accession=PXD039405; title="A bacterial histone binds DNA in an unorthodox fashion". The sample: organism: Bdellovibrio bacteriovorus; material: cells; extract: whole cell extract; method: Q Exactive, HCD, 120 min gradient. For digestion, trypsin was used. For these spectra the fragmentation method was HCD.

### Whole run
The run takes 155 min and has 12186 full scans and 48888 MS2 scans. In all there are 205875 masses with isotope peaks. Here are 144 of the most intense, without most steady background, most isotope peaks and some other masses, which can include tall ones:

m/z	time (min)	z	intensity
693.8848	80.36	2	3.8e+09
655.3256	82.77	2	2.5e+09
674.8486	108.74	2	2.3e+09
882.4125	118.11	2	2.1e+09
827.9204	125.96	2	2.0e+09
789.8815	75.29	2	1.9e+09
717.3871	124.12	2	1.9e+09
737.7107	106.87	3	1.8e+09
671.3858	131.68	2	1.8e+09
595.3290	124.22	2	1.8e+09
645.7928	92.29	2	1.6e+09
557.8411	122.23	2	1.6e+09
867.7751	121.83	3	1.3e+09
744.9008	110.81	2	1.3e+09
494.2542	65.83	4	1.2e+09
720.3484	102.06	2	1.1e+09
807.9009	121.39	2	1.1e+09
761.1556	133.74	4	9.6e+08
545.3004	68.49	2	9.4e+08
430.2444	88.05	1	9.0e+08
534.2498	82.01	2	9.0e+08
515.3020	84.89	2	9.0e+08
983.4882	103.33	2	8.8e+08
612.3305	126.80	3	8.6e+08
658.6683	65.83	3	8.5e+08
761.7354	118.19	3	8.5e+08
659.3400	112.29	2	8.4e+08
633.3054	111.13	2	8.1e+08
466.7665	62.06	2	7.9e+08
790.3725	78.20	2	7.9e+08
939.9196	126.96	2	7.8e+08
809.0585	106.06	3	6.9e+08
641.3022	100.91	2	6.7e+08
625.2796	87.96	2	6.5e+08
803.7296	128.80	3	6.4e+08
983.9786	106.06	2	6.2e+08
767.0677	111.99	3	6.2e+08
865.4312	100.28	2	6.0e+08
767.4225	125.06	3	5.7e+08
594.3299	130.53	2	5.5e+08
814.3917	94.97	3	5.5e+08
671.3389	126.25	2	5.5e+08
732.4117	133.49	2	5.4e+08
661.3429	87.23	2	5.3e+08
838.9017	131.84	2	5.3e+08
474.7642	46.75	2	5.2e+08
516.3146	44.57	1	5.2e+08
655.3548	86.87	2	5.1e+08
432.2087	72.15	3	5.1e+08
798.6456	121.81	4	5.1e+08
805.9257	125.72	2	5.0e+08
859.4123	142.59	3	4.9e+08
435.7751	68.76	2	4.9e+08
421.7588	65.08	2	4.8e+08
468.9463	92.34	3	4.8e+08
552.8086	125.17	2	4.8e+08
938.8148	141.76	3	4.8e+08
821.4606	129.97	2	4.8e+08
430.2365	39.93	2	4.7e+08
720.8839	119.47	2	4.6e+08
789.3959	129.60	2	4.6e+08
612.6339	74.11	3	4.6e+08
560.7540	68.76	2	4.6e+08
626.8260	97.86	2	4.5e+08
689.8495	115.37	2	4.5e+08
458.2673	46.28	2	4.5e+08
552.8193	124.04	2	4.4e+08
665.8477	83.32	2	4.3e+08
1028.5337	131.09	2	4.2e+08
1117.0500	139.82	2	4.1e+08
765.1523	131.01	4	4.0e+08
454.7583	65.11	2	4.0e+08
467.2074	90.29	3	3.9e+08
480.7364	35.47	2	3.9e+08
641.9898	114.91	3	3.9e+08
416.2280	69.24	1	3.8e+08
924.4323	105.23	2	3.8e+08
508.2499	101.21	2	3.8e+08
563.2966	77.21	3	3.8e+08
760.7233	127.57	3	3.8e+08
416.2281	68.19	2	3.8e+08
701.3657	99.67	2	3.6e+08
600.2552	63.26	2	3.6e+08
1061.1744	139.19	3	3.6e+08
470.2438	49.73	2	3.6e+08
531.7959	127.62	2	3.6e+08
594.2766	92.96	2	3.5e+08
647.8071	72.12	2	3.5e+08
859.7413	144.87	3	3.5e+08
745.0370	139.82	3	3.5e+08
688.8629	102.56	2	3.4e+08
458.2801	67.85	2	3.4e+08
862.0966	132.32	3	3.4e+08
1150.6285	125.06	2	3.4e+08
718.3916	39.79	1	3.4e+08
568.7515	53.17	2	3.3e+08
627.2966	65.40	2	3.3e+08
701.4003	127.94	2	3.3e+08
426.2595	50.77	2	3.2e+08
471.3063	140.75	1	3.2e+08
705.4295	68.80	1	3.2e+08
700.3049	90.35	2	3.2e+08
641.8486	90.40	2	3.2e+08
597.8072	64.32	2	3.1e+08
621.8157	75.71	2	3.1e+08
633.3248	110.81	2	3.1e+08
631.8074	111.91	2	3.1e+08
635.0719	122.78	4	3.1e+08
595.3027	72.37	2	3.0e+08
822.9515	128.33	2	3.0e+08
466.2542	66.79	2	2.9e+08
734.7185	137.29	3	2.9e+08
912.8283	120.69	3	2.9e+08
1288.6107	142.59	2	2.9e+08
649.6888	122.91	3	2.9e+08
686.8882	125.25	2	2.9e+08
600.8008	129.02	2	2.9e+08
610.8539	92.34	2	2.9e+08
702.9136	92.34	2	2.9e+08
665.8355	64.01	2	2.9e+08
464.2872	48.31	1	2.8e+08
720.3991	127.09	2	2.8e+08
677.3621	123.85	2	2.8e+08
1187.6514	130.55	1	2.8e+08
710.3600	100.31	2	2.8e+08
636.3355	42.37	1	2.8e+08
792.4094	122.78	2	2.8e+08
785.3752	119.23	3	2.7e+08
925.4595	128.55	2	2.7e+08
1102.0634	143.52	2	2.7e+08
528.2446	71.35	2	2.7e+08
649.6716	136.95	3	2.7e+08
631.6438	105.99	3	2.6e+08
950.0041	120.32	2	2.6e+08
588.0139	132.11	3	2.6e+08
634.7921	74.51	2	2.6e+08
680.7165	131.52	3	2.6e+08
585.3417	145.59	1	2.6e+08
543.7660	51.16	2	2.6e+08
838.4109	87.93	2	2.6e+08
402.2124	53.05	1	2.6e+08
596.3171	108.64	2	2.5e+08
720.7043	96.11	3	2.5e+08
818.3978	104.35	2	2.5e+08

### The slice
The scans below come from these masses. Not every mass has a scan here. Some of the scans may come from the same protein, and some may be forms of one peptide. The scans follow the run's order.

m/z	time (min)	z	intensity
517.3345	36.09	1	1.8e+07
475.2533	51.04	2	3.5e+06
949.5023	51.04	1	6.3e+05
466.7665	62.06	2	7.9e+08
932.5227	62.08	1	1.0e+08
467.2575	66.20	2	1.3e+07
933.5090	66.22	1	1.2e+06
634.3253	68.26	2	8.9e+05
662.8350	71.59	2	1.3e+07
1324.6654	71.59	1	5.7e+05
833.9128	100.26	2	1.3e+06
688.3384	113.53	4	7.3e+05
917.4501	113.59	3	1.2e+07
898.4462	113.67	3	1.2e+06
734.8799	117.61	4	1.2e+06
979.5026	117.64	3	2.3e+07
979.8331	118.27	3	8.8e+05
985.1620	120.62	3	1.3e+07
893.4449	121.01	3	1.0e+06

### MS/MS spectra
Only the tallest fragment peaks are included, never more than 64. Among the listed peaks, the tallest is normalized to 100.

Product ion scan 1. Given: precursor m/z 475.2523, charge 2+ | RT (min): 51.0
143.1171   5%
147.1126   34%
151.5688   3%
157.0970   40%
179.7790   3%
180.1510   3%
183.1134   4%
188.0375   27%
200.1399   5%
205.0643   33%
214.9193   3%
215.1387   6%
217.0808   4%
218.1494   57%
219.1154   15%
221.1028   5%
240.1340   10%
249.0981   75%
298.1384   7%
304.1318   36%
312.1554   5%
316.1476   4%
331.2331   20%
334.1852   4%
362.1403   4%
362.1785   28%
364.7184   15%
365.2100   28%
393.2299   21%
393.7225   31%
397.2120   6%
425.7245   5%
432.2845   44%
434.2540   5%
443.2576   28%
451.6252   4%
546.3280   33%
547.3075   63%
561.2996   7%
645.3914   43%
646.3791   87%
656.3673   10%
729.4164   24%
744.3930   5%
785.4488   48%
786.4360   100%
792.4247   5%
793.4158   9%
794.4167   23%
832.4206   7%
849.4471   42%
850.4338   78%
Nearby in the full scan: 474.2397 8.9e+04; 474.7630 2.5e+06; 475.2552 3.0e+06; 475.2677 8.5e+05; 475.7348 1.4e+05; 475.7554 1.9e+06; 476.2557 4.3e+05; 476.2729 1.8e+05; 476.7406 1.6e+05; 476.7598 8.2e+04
Fragment assignments:
ion	m/z
y1	147.1126
y2	218.1494
y3	331.2331
y4	432.2845
y5	547.3075
y6	646.3791
y7	793.4158
y7++	397.2120
y8	850.4338
y8++	425.7245
b2	157.0970
b3	304.1318
y2-H2O	200.1399
y7-CH4SO	729.4164
y7-CH4SO++	365.2100
y8-CH4SO	786.4360
y8-H2O	832.4206
y8-CH4SO++	393.7225
b3-CH4SO	240.1340
precursor-CH4SO++	443.2576
GM[Oxidation] internal	205.0643
TL internal	215.1387
N[Deamidated]T internal	217.0808
VN[Deamidated]T-H2O internal	298.1384
VN[Deamidated]T internal	316.1476
M[Oxidation]VN[Deamidated] internal	362.1403
Likeliest peptide: VGM[Oxidation]VN[Deamidated]TLAK, 0.90
From: Major outer membrane protein (Bd0427, Q6MQN4)

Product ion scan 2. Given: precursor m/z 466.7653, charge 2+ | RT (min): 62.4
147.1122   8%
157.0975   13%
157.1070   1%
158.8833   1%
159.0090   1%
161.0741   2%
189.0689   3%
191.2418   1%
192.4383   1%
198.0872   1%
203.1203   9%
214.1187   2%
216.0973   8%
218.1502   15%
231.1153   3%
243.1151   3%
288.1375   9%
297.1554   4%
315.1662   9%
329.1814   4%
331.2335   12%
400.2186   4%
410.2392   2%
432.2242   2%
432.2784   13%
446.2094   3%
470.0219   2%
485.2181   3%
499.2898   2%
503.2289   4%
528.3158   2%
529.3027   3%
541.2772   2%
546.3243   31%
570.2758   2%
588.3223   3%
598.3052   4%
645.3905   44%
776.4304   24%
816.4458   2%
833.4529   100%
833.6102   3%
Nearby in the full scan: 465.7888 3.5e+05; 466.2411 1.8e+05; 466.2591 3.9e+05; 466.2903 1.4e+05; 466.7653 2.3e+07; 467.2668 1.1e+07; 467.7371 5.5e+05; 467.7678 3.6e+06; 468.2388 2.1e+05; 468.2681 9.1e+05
Relative to scan 1, this peptide measures about 16.97 Da lighter. Recurring here: that scan's b2, y1, y2, y3 and y4. Moved by the same mass: scan 1's y7 to 776.4304, y8 to 833.4529.
Fragment assignments:
ion	m/z
y1	147.1122
y2	218.1502
y3	331.2335
y4	432.2784
y5	546.3243
y6	645.3905
y7	776.4304
y8	833.4529
b2	157.0975
b3	288.1375
y5-H2O	528.3158
y5-NH3	529.3027
GM-CO internal	161.0741
GM internal	189.0689
NT-H2O internal	198.0872
MV-CO internal	203.1203
VN internal	214.1187
NT internal	216.0973
MV internal	231.1153
VNT-H2O internal	297.1554
VNT internal	315.1662
NTL internal	329.1814
NTLA internal	400.2186
MVNT internal	446.2094
Likeliest peptide: VGMVNTLAK, 0.99
From: Major outer membrane protein (Bd0427, Q6MQN4)

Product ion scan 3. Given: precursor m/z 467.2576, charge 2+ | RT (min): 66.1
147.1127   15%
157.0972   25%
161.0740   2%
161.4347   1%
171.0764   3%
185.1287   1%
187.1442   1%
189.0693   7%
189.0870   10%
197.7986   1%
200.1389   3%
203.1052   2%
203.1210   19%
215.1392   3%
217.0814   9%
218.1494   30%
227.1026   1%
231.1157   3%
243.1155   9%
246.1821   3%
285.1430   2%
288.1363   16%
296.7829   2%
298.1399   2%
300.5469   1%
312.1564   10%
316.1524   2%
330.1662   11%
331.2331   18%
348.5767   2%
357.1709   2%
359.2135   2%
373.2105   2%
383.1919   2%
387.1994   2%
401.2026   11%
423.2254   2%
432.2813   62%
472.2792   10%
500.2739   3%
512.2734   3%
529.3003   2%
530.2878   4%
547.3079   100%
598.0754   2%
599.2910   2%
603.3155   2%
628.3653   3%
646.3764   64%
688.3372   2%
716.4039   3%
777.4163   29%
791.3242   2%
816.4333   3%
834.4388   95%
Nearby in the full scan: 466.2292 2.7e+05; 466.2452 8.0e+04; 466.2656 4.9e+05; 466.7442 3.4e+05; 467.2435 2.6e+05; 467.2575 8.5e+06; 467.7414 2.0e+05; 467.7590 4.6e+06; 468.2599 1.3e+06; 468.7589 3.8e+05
Relative to scan 2, this peptide measures about 0.98 Da heavier. Shared peaks include scan 2's b2, b3, y1, y2, y3 and y4. Moved by the same mass: scan 2's y5 to 547.3079, y6 to 646.3764, y7 to 777.4163, y8 to 834.4388.
Fragment assignments:
ion	m/z
y1	147.1127
y2	218.1494
y3	331.2331
y4	432.2813
y5	547.3079
y6	646.3764
y7	777.4163
y8	834.4388
b2	157.0972
b3	288.1363
y2-H2O	200.1389
y5-H2O	529.3003
y6-H2O	628.3653
y8-H2O	816.4333
GM-CO internal	161.0740
LA internal	185.1287
TL-CO internal	187.1442
GM internal	189.0693
N[Deamidated]T-CO internal	189.0870
MV-CO internal	203.1210
TL internal	215.1392
N[Deamidated]T internal	217.0814
MV internal	231.1157
VN[Deamidated]T-H2O internal	298.1399
N[Deamidated]TL-H2O internal	312.1564
VN[Deamidated]T internal	316.1524
N[Deamidated]TL internal	330.1662
N[Deamidated]TLA internal	401.2026
Likeliest peptide: VGMVN[Deamidated]TLAK, 0.99
From: Major outer membrane protein (Bd0427, Q6MQN4)

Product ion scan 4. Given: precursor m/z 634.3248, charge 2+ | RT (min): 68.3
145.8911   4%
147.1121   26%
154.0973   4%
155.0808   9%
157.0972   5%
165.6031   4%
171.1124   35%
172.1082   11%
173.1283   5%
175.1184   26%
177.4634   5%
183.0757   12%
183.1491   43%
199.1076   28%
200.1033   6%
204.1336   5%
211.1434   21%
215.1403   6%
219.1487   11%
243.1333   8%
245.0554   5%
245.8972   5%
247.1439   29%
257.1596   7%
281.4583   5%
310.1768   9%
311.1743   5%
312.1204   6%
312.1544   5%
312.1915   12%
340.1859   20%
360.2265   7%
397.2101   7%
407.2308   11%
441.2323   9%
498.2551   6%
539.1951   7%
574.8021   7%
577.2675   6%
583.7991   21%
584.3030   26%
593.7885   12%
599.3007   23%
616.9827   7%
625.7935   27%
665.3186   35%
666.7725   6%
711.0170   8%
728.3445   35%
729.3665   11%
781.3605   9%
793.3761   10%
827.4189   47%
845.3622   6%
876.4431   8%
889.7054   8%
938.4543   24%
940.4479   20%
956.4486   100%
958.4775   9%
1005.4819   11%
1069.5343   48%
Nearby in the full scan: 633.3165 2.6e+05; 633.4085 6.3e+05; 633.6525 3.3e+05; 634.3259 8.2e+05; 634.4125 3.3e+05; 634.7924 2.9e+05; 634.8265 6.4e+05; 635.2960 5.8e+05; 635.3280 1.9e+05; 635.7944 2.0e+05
Fragment assignments:
ion	m/z
y1	147.1121
y2	310.1768
y3	397.2101
y4	498.2551
y5	599.3007
y6	728.3445
y7	827.4189
y8	956.4486
y9	1069.5343
y10++	583.7991
b2	199.1076
b3	312.1915
b4	441.2323
b9	958.4775
y8-H2O	938.4543
y10-H2O++	574.8021
b9-H2O	940.4479
a2	171.1124
PI-CO internal	183.1491
PI internal	211.1434
IE-CO internal	215.1403
IE internal	243.1333
PIE internal	340.1859
y10++ iso1	584.3030
Likeliest peptide: TPIEVETTSYK, 0.99
From: Major outer membrane protein (Bd0427, Q6MQN4)

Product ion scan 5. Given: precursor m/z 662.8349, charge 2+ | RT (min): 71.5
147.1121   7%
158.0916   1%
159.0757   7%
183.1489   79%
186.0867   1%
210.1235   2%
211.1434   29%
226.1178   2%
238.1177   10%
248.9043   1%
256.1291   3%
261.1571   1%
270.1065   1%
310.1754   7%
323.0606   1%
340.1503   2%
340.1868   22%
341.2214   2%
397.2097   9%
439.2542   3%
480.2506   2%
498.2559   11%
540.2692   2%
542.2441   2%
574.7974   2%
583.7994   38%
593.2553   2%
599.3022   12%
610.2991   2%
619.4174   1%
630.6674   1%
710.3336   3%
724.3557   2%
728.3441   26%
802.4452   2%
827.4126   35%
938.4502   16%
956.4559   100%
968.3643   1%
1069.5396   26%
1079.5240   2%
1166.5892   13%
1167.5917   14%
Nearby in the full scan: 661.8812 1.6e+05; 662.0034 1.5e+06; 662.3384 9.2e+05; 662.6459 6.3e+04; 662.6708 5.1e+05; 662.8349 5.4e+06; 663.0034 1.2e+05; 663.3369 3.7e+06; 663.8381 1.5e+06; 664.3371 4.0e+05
Against scan 4, this peptide measures about 57.02 Da heavier. The peaks in common include scan 4's y1, y2, y3, y5, y6, y8, y9 and y10++. Moved by the same mass: that scan's b2 to 256.1291 (b3 here), b4 to 498.2559 (b5 here).
Fragment assignments:
ion	m/z
y1	147.1121
y2	310.1754
y3	397.2097
y5	599.3022
y6	728.3441
y8	956.4559
y9	1069.5396
y10	1166.5892
y10++	583.7994
b2	159.0757
b3	256.1291
b5	498.2559
b8	827.4126
y6-H2O	710.3336
y8-H2O	938.4502
y10-H2O++	574.7974
b3-H2O	238.1177
PI-CO internal	183.1489
PI internal	211.1434
PIE internal	340.1868
PIEV internal	439.2542
y10 iso1	1167.5917
Likeliest peptide: GTPIEVETTSYK, 0.99
From: Major outer membrane protein (Bd0427, Q6MQN4)

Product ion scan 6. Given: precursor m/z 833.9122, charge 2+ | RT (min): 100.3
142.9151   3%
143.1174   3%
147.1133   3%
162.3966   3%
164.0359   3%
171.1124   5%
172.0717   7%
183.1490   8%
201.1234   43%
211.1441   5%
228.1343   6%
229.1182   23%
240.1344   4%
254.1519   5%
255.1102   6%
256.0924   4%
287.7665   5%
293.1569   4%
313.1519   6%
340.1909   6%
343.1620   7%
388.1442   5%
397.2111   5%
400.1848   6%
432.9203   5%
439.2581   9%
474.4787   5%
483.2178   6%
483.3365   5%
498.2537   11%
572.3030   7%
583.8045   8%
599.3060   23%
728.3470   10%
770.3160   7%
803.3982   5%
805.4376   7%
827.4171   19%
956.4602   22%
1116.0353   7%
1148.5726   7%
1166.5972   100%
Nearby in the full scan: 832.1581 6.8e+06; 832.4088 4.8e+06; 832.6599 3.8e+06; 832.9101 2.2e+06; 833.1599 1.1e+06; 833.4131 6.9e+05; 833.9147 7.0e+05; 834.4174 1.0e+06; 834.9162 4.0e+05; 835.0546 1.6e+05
Relative to scan 5, the neutral mass is about 342.15 Da heavier. The peaks in common include scan 5's y1, y3, y5, y6, y8, y10 and y10++.
Fragment assignments:
ion	m/z
y1	147.1133
y3	397.2111
y4	498.2537
y5	599.3060
y6	728.3470
y7	827.4171
y8	956.4602
y10	1166.5972
y10++	583.8045
b2	229.1182
b3	343.1620
b4	400.1848
b5-H2O	483.2178
a2	201.1234
NG internal	172.0717
PI-CO internal	183.1490
PI internal	211.1441
LN internal	228.1343
PIEV internal	439.2581
Likeliest peptide: DLNGTPIEVETTSYK, 0.99
From: Major outer membrane protein (Bd0427, Q6MQN4)

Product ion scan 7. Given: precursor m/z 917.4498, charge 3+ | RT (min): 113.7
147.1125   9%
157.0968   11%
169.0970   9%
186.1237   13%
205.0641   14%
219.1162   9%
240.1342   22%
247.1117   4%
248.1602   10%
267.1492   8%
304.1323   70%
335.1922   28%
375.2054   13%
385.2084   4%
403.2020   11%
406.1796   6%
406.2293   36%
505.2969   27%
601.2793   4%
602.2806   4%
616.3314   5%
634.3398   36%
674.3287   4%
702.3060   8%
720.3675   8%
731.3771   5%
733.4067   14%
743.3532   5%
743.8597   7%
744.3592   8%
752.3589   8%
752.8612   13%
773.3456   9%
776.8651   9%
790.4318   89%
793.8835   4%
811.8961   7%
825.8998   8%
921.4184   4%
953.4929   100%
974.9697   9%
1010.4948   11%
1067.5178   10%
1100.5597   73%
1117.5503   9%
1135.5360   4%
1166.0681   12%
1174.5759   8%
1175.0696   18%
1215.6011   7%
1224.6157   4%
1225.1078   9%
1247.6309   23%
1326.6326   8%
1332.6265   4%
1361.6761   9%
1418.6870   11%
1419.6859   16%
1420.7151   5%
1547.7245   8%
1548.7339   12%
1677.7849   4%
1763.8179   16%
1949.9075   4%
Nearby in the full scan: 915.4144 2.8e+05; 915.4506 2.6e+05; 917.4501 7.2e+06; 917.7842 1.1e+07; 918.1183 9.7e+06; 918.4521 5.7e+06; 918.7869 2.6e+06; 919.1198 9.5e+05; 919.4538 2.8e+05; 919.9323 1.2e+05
Relative to scan 1, the neutral mass is about 1800.84 Da heavier. Shared peaks include scan 1's b2, b3 and y1.
Fragment assignments:
ion	m/z
y1	147.1125
y2	248.1602
y3	335.1922
y4	406.2293
y5	505.2969
y6	634.3398
y7	733.4067
y8	790.4318
y9	953.4929
y10	1100.5597
y11	1247.6309
y12	1361.6761
y13	1418.6870
y14	1547.7245
y16	1763.8179
y17++	974.9697
y18++	1010.4948
y20++	1117.5503
y21++	1174.5759
b2	157.0968
b3	304.1323
b4	403.2020
b7	731.3771
b14++	752.3589
b15++	825.8998
y6-H2O	616.3314
y21-NH3++	1166.0681
y22-NH3++	1215.6011
b3-CH4SO	240.1342
b14-H2O++	743.3532
a4	375.2054
GM[Oxidation] internal	205.0641
M[Oxidation]V-CO internal	219.1162
M[Oxidation]V internal	247.1117
GVEV internal	385.2084
b14-H2O++ iso1	743.8597
b14-H2O++ iso2	744.3592
b14++ iso1	752.8612
y21++ iso1	1175.0696
y13 iso1	1419.6859
y14 iso1	1548.7339
Likeliest peptide: VGM[Oxidation]VNTLAK[Carbamidomethyl]SEEGNFFYGVEVASTK, 0.90
From: Major outer membrane protein (Bd0427, Q6MQN4)

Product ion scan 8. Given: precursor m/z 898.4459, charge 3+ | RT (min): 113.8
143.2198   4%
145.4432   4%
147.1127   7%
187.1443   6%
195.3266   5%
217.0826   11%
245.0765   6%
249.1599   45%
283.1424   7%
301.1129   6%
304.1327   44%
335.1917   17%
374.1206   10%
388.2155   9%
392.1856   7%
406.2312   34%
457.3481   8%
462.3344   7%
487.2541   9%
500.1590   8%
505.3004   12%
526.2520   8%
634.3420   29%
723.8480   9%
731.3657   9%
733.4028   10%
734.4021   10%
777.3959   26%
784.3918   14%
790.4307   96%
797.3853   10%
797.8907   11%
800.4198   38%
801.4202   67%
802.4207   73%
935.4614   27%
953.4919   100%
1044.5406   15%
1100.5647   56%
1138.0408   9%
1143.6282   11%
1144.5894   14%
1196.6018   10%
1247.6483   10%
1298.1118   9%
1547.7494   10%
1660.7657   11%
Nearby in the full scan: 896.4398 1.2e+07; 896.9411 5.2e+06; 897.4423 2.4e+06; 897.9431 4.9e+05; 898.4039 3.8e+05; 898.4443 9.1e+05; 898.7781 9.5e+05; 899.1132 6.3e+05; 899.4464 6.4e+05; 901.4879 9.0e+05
Compared with scan 7, this peptide measures about 57.01 Da lighter. Recurring here: that scan's y5, y6, y7, y8, y9, y10, y11 and y14. Moved by the same mass, divided by the ion's charge: scan 7's b14++ to 723.8480, b15++ to 797.3853.
Fragment assignments:
ion	m/z
y1	147.1127
y3	335.1917
y4	406.2312
y5	505.3004
y6	634.3420
y7	733.4028
y8	790.4307
y9	953.4919
y10	1100.5647
y11	1247.6483
y14	1547.7494
b3	304.1327
b7	731.3657
b8	802.4207
b14++	723.8480
b15++	797.3853
y4-H2O	388.2155
b8-H2O	784.3918
SE internal	217.0826
EGN internal	301.1129
b15++ iso1	797.8907
Likeliest peptide: VGM[Oxidation]VNTLAKSEEGNFFYGVEVASTK, 0.99
From: Major outer membrane protein (Bd0427, Q6MQN4)

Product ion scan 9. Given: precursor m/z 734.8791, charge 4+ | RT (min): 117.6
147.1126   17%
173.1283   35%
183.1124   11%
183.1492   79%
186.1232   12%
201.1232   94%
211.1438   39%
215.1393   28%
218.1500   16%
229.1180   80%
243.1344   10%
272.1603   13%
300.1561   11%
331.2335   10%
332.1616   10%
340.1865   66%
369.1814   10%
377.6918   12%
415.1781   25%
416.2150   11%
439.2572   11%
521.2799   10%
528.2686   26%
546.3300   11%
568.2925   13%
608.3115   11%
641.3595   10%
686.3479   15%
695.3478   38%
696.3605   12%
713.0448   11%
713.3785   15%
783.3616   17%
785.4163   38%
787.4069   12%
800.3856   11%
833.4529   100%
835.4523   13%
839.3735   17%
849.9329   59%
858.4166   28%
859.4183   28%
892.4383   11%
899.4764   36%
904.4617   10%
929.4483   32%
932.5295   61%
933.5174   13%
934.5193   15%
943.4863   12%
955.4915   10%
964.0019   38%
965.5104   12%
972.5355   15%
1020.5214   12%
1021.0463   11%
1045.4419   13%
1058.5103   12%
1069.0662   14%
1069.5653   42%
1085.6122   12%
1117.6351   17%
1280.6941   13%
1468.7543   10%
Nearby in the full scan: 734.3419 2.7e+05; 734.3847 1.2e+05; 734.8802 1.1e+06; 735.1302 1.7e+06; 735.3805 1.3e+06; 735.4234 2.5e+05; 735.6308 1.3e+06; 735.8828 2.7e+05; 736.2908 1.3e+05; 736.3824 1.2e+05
Against scan 2, this peptide measures about 2003.97 Da heavier. The peaks in common include that scan's y1, y2, y3, y5 and y8.
Fragment assignments:
ion	m/z
y1	147.1126
y2	218.1500
y3	331.2335
y5	546.3300
y8	833.4529
y9	932.5295
y10	1117.6351
y11	1280.6941
y13	1468.7543
y14++	785.4163
y15++	849.9329
y16++	899.4764
y17++	964.0019
y18++	1020.5214
y19++	1069.0662
y19+++	713.0448
b2	229.1180
b3	300.1561
b4	415.1781
b5	528.2686
b8	800.3856
y17-NH3++	955.4915
b8-NH3	783.3616
a2	201.1232
a3	272.1603
PI-CO internal	183.1492
PI internal	211.1438
TL internal	215.1393
IE internal	243.1344
PIE internal	340.1865
PIEV internal	439.2572
y19+++ iso1	713.3785
Likeliest peptide: VEADLNGTPIEVETTSYK[Carbamidomethyl]VGMVNTLAK, 0.90
From: Major outer membrane protein (Bd0427, Q6MQN4)

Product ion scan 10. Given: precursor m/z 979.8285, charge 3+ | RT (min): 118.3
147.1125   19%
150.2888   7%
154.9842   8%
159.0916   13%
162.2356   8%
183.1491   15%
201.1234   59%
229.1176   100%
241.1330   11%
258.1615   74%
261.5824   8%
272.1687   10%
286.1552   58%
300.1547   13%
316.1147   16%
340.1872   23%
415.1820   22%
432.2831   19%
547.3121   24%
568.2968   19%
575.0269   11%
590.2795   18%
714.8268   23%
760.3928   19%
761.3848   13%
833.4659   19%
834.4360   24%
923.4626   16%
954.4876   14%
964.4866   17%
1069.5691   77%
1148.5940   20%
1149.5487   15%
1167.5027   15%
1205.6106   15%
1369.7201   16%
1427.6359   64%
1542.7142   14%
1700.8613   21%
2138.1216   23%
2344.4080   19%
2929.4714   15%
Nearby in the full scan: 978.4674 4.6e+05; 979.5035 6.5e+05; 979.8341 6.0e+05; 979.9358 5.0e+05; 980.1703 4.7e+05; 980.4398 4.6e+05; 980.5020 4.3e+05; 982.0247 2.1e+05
Fragment assignments:
ion	m/z
y1	147.1125
y4	432.2831
y8	833.4659
y17++	964.4866
y19	2138.1216
y19++	1069.5691
y21++	1148.5940
y22++	1205.6106
b2	229.1176
b3	300.1547
b4	415.1820
a2	201.1234
EAD internal	316.1147
PIE internal	340.1872
PIEVE internal	568.2968
Likeliest peptide: VEADLNGTPIEVETTSYK[Carboxymethyl]VGMVNTLAK, 0.35
From: Major outer membrane protein (Bd0427, Q6MQN4), if the peptide is right

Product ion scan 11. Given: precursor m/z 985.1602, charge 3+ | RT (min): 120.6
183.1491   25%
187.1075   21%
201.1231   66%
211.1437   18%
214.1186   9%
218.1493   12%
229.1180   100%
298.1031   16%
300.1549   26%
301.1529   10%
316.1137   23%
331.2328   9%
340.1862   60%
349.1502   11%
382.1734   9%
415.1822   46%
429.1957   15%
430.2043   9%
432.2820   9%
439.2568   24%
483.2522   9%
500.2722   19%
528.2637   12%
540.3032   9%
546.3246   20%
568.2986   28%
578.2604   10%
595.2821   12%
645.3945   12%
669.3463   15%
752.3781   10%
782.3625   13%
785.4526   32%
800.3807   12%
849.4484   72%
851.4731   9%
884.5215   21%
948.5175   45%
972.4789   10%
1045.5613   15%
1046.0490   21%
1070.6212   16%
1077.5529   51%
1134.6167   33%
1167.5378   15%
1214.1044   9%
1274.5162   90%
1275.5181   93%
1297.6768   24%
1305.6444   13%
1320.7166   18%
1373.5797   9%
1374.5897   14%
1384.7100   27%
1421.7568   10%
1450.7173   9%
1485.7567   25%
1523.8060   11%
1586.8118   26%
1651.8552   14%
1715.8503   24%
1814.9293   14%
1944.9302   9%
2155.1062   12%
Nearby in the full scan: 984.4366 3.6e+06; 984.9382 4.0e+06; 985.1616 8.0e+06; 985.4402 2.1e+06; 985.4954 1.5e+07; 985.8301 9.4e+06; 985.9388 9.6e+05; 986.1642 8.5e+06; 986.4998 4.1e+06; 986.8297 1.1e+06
Against scan 9, this peptide measures about 16.97 Da heavier. Shared peaks include that scan's b2, b3, b4, b5, b8, y2, y3 and y5. Moved by the same mass, divided by the ion's charge: that scan's y10 to 1134.6167, y11 to 1297.6768, y13 to 1485.7567, y17++ to 972.4789, y19++ to 1077.5529.
Fragment assignments:
ion	m/z
y2	218.1493
y3	331.2328
y4	432.2820
y5	546.3246
y6	645.3945
y8	849.4484
y9	948.5175
y10	1134.6167
y11	1297.6768
y12	1384.7100
y13	1485.7567
y14	1586.8118
y15	1715.8503
y16	1814.9293
y17++	972.4789
y19++	1077.5529
b2	229.1180
b3	300.1549
b4	415.1822
b5	528.2637
b8	800.3807
y8-CH4SO	785.4526
y9-CH4SO	884.5215
y10-CH4SO	1070.6212
y12-CH4SO	1320.7166
y13-CH4SO	1421.7568
y15-CH4SO	1651.8552
b8-H2O	782.3625
b14-H2O	1450.7173
a2	201.1231
a5	500.2722
PI-CO internal	183.1491
PI internal	211.1437
VN internal	214.1186
EAD-H2O internal	298.1031
EAD internal	316.1137
PIE internal	340.1862
EADL internal	429.1957
PIEV internal	439.2568
PIEVE internal	568.2986
PIEVET internal	669.3463
Likeliest peptide: VEADLNGTPIEVETTSYK[Carboxymethyl]VGM[Oxidation]VNTLAK, 0.75
From: Major outer membrane protein (Bd0427, Q6MQN4), if the peptide is right

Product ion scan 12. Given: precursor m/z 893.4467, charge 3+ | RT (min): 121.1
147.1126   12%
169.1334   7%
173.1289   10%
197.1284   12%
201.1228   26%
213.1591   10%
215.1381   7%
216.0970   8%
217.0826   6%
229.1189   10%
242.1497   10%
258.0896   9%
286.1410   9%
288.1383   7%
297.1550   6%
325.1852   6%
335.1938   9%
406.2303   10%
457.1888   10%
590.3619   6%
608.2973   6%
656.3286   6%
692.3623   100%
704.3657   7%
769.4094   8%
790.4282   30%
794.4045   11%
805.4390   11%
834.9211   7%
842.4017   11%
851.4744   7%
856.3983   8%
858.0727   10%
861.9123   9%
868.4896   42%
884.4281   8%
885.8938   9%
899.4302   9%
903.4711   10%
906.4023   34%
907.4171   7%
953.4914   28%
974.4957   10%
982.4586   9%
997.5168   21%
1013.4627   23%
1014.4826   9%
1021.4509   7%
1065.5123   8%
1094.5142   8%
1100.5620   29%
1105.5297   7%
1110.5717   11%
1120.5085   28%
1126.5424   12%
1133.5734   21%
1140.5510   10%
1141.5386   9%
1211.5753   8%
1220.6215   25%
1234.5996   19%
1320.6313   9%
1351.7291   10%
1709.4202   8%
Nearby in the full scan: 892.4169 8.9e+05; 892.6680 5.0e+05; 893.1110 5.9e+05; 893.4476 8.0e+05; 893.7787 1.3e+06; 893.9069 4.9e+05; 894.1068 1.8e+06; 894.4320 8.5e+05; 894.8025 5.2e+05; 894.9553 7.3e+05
Fragment assignments:
ion	m/z
y1	147.1126
y3	335.1938
y4	406.2303
y8	790.4282
y9	953.4914
y10	1100.5620
b3	288.1383
Likeliest peptide: VGMVNTLAKSEEGNFFYGVEVASTK via the M+1 peak, 0.85
From: Major outer membrane protein (Bd0427, Q6MQN4)

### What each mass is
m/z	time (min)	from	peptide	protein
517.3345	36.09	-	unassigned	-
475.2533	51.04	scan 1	VGM[Oxidation]VN[Deamidated]TLAK	Major outer membrane protein (Q6MQN4)
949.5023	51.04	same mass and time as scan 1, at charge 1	VGM[Oxidation]VN[Deamidated]TLAK	Major outer membrane protein (Q6MQN4)
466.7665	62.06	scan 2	VGMVNTLAK	Major outer membrane protein (Q6MQN4)
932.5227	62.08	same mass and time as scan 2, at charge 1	VGMVNTLAK	Major outer membrane protein (Q6MQN4)
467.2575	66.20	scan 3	VGMVN[Deamidated]TLAK	Major outer membrane protein (Q6MQN4)
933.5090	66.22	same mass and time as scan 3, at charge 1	VGMVN[Deamidated]TLAK	Major outer membrane protein (Q6MQN4)
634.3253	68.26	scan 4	TPIEVETTSYK	Major outer membrane protein (Q6MQN4)
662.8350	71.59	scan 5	GTPIEVETTSYK	Major outer membrane protein (Q6MQN4)
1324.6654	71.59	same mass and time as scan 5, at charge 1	GTPIEVETTSYK	Major outer membrane protein (Q6MQN4)
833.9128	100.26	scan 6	DLNGTPIEVETTSYK	Major outer membrane protein (Q6MQN4)
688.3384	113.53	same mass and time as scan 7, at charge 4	VGM[Oxidation]VNTLAK[Carbamidomethyl]SEEGNFFYGVEVASTK	Major outer membrane protein (Q6MQN4)
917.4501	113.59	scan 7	VGM[Oxidation]VNTLAK[Carbamidomethyl]SEEGNFFYGVEVASTK	Major outer membrane protein (Q6MQN4)
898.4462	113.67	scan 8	VGM[Oxidation]VNTLAKSEEGNFFYGVEVASTK	Major outer membrane protein (Q6MQN4)
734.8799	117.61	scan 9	VEADLNGTPIEVETTSYK[Carbamidomethyl]VGMVNTLAK	Major outer membrane protein (Q6MQN4)
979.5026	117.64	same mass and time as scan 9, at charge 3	VEADLNGTPIEVETTSYK[Carbamidomethyl]VGMVNTLAK	Major outer membrane protein (Q6MQN4)
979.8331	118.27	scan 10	VEADLNGTPIEVETTSYK[Carboxymethyl]VGMVNTLAK (only a guess)	Major outer membrane protein (Q6MQN4), if the peptide is right
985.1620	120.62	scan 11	VEADLNGTPIEVETTSYK[Carboxymethyl]VGM[Oxidation]VNTLAK (uncertain)	Major outer membrane protein (Q6MQN4), if the peptide is right
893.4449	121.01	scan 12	VGMVNTLAKSEEGNFFYGVEVASTK via the M+1 peak	Major outer membrane protein (Q6MQN4)

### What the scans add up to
- Scans 1, 2, 3, 4, 5, 6, 7, 8, 9 and 12: 6 peptides of Major outer membrane protein (Bd0427, Q6MQN4). These scans cover residues 216-258 of its 353 residues. Scans 10 and 11 may belong here too.